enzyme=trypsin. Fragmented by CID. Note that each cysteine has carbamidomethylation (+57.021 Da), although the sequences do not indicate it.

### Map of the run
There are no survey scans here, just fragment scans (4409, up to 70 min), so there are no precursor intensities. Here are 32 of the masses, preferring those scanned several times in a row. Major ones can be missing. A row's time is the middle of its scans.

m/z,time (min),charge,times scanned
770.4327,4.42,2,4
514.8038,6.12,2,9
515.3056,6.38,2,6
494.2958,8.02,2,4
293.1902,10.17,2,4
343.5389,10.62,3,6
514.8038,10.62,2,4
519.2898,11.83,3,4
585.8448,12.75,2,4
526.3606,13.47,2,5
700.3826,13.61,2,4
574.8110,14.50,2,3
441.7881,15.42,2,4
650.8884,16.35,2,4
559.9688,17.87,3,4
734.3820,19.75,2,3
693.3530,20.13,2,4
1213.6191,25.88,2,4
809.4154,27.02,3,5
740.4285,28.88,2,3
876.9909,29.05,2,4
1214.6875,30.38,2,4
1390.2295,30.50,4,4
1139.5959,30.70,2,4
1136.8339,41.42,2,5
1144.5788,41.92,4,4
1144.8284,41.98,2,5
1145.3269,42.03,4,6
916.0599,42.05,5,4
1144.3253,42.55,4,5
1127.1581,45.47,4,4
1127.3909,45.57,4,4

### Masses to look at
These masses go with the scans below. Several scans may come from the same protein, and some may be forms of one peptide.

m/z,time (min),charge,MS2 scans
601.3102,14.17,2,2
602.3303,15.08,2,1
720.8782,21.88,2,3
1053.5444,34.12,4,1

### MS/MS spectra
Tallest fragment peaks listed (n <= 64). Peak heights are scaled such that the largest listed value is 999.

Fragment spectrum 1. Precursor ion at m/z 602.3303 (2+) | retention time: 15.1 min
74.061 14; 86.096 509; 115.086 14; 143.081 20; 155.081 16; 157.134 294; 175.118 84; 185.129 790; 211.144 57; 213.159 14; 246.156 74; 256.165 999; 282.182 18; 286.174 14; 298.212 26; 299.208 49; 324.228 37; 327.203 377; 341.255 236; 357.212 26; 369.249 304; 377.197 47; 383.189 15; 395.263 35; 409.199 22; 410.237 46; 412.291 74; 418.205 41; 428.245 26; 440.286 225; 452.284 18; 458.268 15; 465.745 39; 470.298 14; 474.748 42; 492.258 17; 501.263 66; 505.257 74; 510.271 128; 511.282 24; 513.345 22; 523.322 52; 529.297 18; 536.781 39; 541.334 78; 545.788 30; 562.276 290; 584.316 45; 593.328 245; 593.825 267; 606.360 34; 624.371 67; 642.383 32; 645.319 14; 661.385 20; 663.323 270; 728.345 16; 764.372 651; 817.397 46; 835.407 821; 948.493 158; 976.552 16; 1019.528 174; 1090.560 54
Peak labels: y1 = 175.118; y2 = 246.156; y3 = 377.197; y4 = 505.257; y5 = 562.276; y6 = 663.323; y7 = 764.372; y8 = 835.407; y8^2 = 418.205; y9 = 948.493; y9^2 = 474.748; y10 = 1019.528; y10^2 = 510.271; y11 = 1090.560; y11^2 = 545.788; b2 = 185.129; b3 = 256.165; b4 = 369.249; b5 = 440.286; b6 = 541.334; b7 = 642.383; y6-H2O = 645.319; y8-H2O = 817.397; y8-H2O^2 = 409.199; y9-H2O^2 = 465.745; y10-H2O^2 = 501.263; y11-H2O^2 = 536.781; b6-H2O = 523.322; b7-H2O = 624.371; a2 = 157.134; a4 = 341.255; a5 = 412.291; p-H2O^2 = 593.328; internal AA-CO = 115.086; internal AA = 143.081; internal LAT = 286.174; internal AALA = 327.203; internal ALAT = 357.212; immonium T = 74.061; immonium L/I = 86.096; p-H2O^2 M+1 = 593.825
Leading candidate: IAALATTGQMAR
Chance of being right: 99%

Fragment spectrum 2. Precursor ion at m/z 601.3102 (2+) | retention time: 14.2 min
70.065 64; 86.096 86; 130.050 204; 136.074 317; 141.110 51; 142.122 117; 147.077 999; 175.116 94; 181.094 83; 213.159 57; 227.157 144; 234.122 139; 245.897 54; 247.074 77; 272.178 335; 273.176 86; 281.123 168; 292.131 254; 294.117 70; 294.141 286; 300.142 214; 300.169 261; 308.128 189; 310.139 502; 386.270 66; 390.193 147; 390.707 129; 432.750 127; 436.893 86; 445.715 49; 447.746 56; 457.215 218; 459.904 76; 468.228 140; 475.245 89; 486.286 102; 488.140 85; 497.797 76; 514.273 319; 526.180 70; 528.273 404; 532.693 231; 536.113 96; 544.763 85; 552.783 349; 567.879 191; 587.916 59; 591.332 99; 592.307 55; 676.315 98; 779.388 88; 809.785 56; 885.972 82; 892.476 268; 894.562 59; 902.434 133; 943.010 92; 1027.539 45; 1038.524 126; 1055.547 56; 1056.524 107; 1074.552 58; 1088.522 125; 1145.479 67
Peak labels: y1 = 147.077; y2 = 310.139; y7 = 902.434; y8 = 1088.522; y8^2 = 544.763; b2 = 300.169; b6 = 779.388; b7 = 892.476; b8 = 1055.547; b8^2 = 528.273; y1-NH3 = 130.050; b8-NH3 = 1038.524; a2 = 272.178; a8 = 1027.539; p-H2O^2 = 592.307; immonium L/I = 86.096; immonium Y = 136.074
Leading candidate: IWGRHEIYQ
Chance of being right: 95%

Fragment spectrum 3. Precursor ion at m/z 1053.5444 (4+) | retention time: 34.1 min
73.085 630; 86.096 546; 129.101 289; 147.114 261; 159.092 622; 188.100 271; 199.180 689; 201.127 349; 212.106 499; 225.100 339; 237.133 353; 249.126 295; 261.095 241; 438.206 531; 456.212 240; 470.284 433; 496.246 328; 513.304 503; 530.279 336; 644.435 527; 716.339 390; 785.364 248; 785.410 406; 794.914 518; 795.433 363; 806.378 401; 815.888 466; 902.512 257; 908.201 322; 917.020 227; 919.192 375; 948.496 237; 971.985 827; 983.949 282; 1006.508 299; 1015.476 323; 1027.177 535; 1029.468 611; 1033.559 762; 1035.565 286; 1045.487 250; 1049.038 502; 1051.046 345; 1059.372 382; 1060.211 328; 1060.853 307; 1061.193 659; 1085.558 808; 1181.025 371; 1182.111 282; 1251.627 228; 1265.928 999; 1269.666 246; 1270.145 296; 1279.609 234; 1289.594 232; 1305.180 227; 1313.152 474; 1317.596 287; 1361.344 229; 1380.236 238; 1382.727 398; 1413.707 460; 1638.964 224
Peak labels: y1 = 147.114; y6 = 644.435; y8 = 902.512; y9 = 1033.559; y20^2 = 1085.558; b2 = 261.095; b10 = 1317.596; b16^2 = 971.985; b20^2 = 1182.111; b27^3 = 1027.177; b28^3 = 1060.211; y1-H2O = 129.101; y14-H2O^2 = 785.410; y26-NH3^2 = 1382.727; b13-H2O^2 = 806.378; a10 = 1289.594; p-H2O^4 = 1049.038; internal PTQE = 456.212; immonium L/I = 86.096; immonium W = 159.092
Leading candidate: MERQELTNWEIAQTVLVALHSSSPTQEVMEEATLIVK
Chance of being right: 90%

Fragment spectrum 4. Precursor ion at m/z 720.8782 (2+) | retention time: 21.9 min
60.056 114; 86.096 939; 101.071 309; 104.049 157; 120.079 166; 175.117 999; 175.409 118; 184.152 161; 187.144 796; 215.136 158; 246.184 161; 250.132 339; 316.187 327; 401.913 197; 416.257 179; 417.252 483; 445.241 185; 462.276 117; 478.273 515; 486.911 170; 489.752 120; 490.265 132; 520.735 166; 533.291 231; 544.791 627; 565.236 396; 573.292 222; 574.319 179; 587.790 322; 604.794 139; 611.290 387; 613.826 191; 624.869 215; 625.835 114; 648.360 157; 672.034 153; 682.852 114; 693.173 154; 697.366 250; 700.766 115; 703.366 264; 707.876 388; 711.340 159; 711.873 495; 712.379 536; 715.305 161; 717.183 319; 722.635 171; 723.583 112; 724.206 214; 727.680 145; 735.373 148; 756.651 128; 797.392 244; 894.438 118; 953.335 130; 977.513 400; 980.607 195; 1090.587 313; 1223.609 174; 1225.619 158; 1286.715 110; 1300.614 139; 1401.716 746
Peak labels: no assignments
Leading candidate: unknown

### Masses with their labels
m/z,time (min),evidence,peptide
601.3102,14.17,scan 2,IWGRHEIYQ
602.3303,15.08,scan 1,IAALATTGQMAR
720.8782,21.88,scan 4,no label
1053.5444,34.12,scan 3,MERQELTNWEIAQTVLVALHSSSPTQEVMEEATLIVK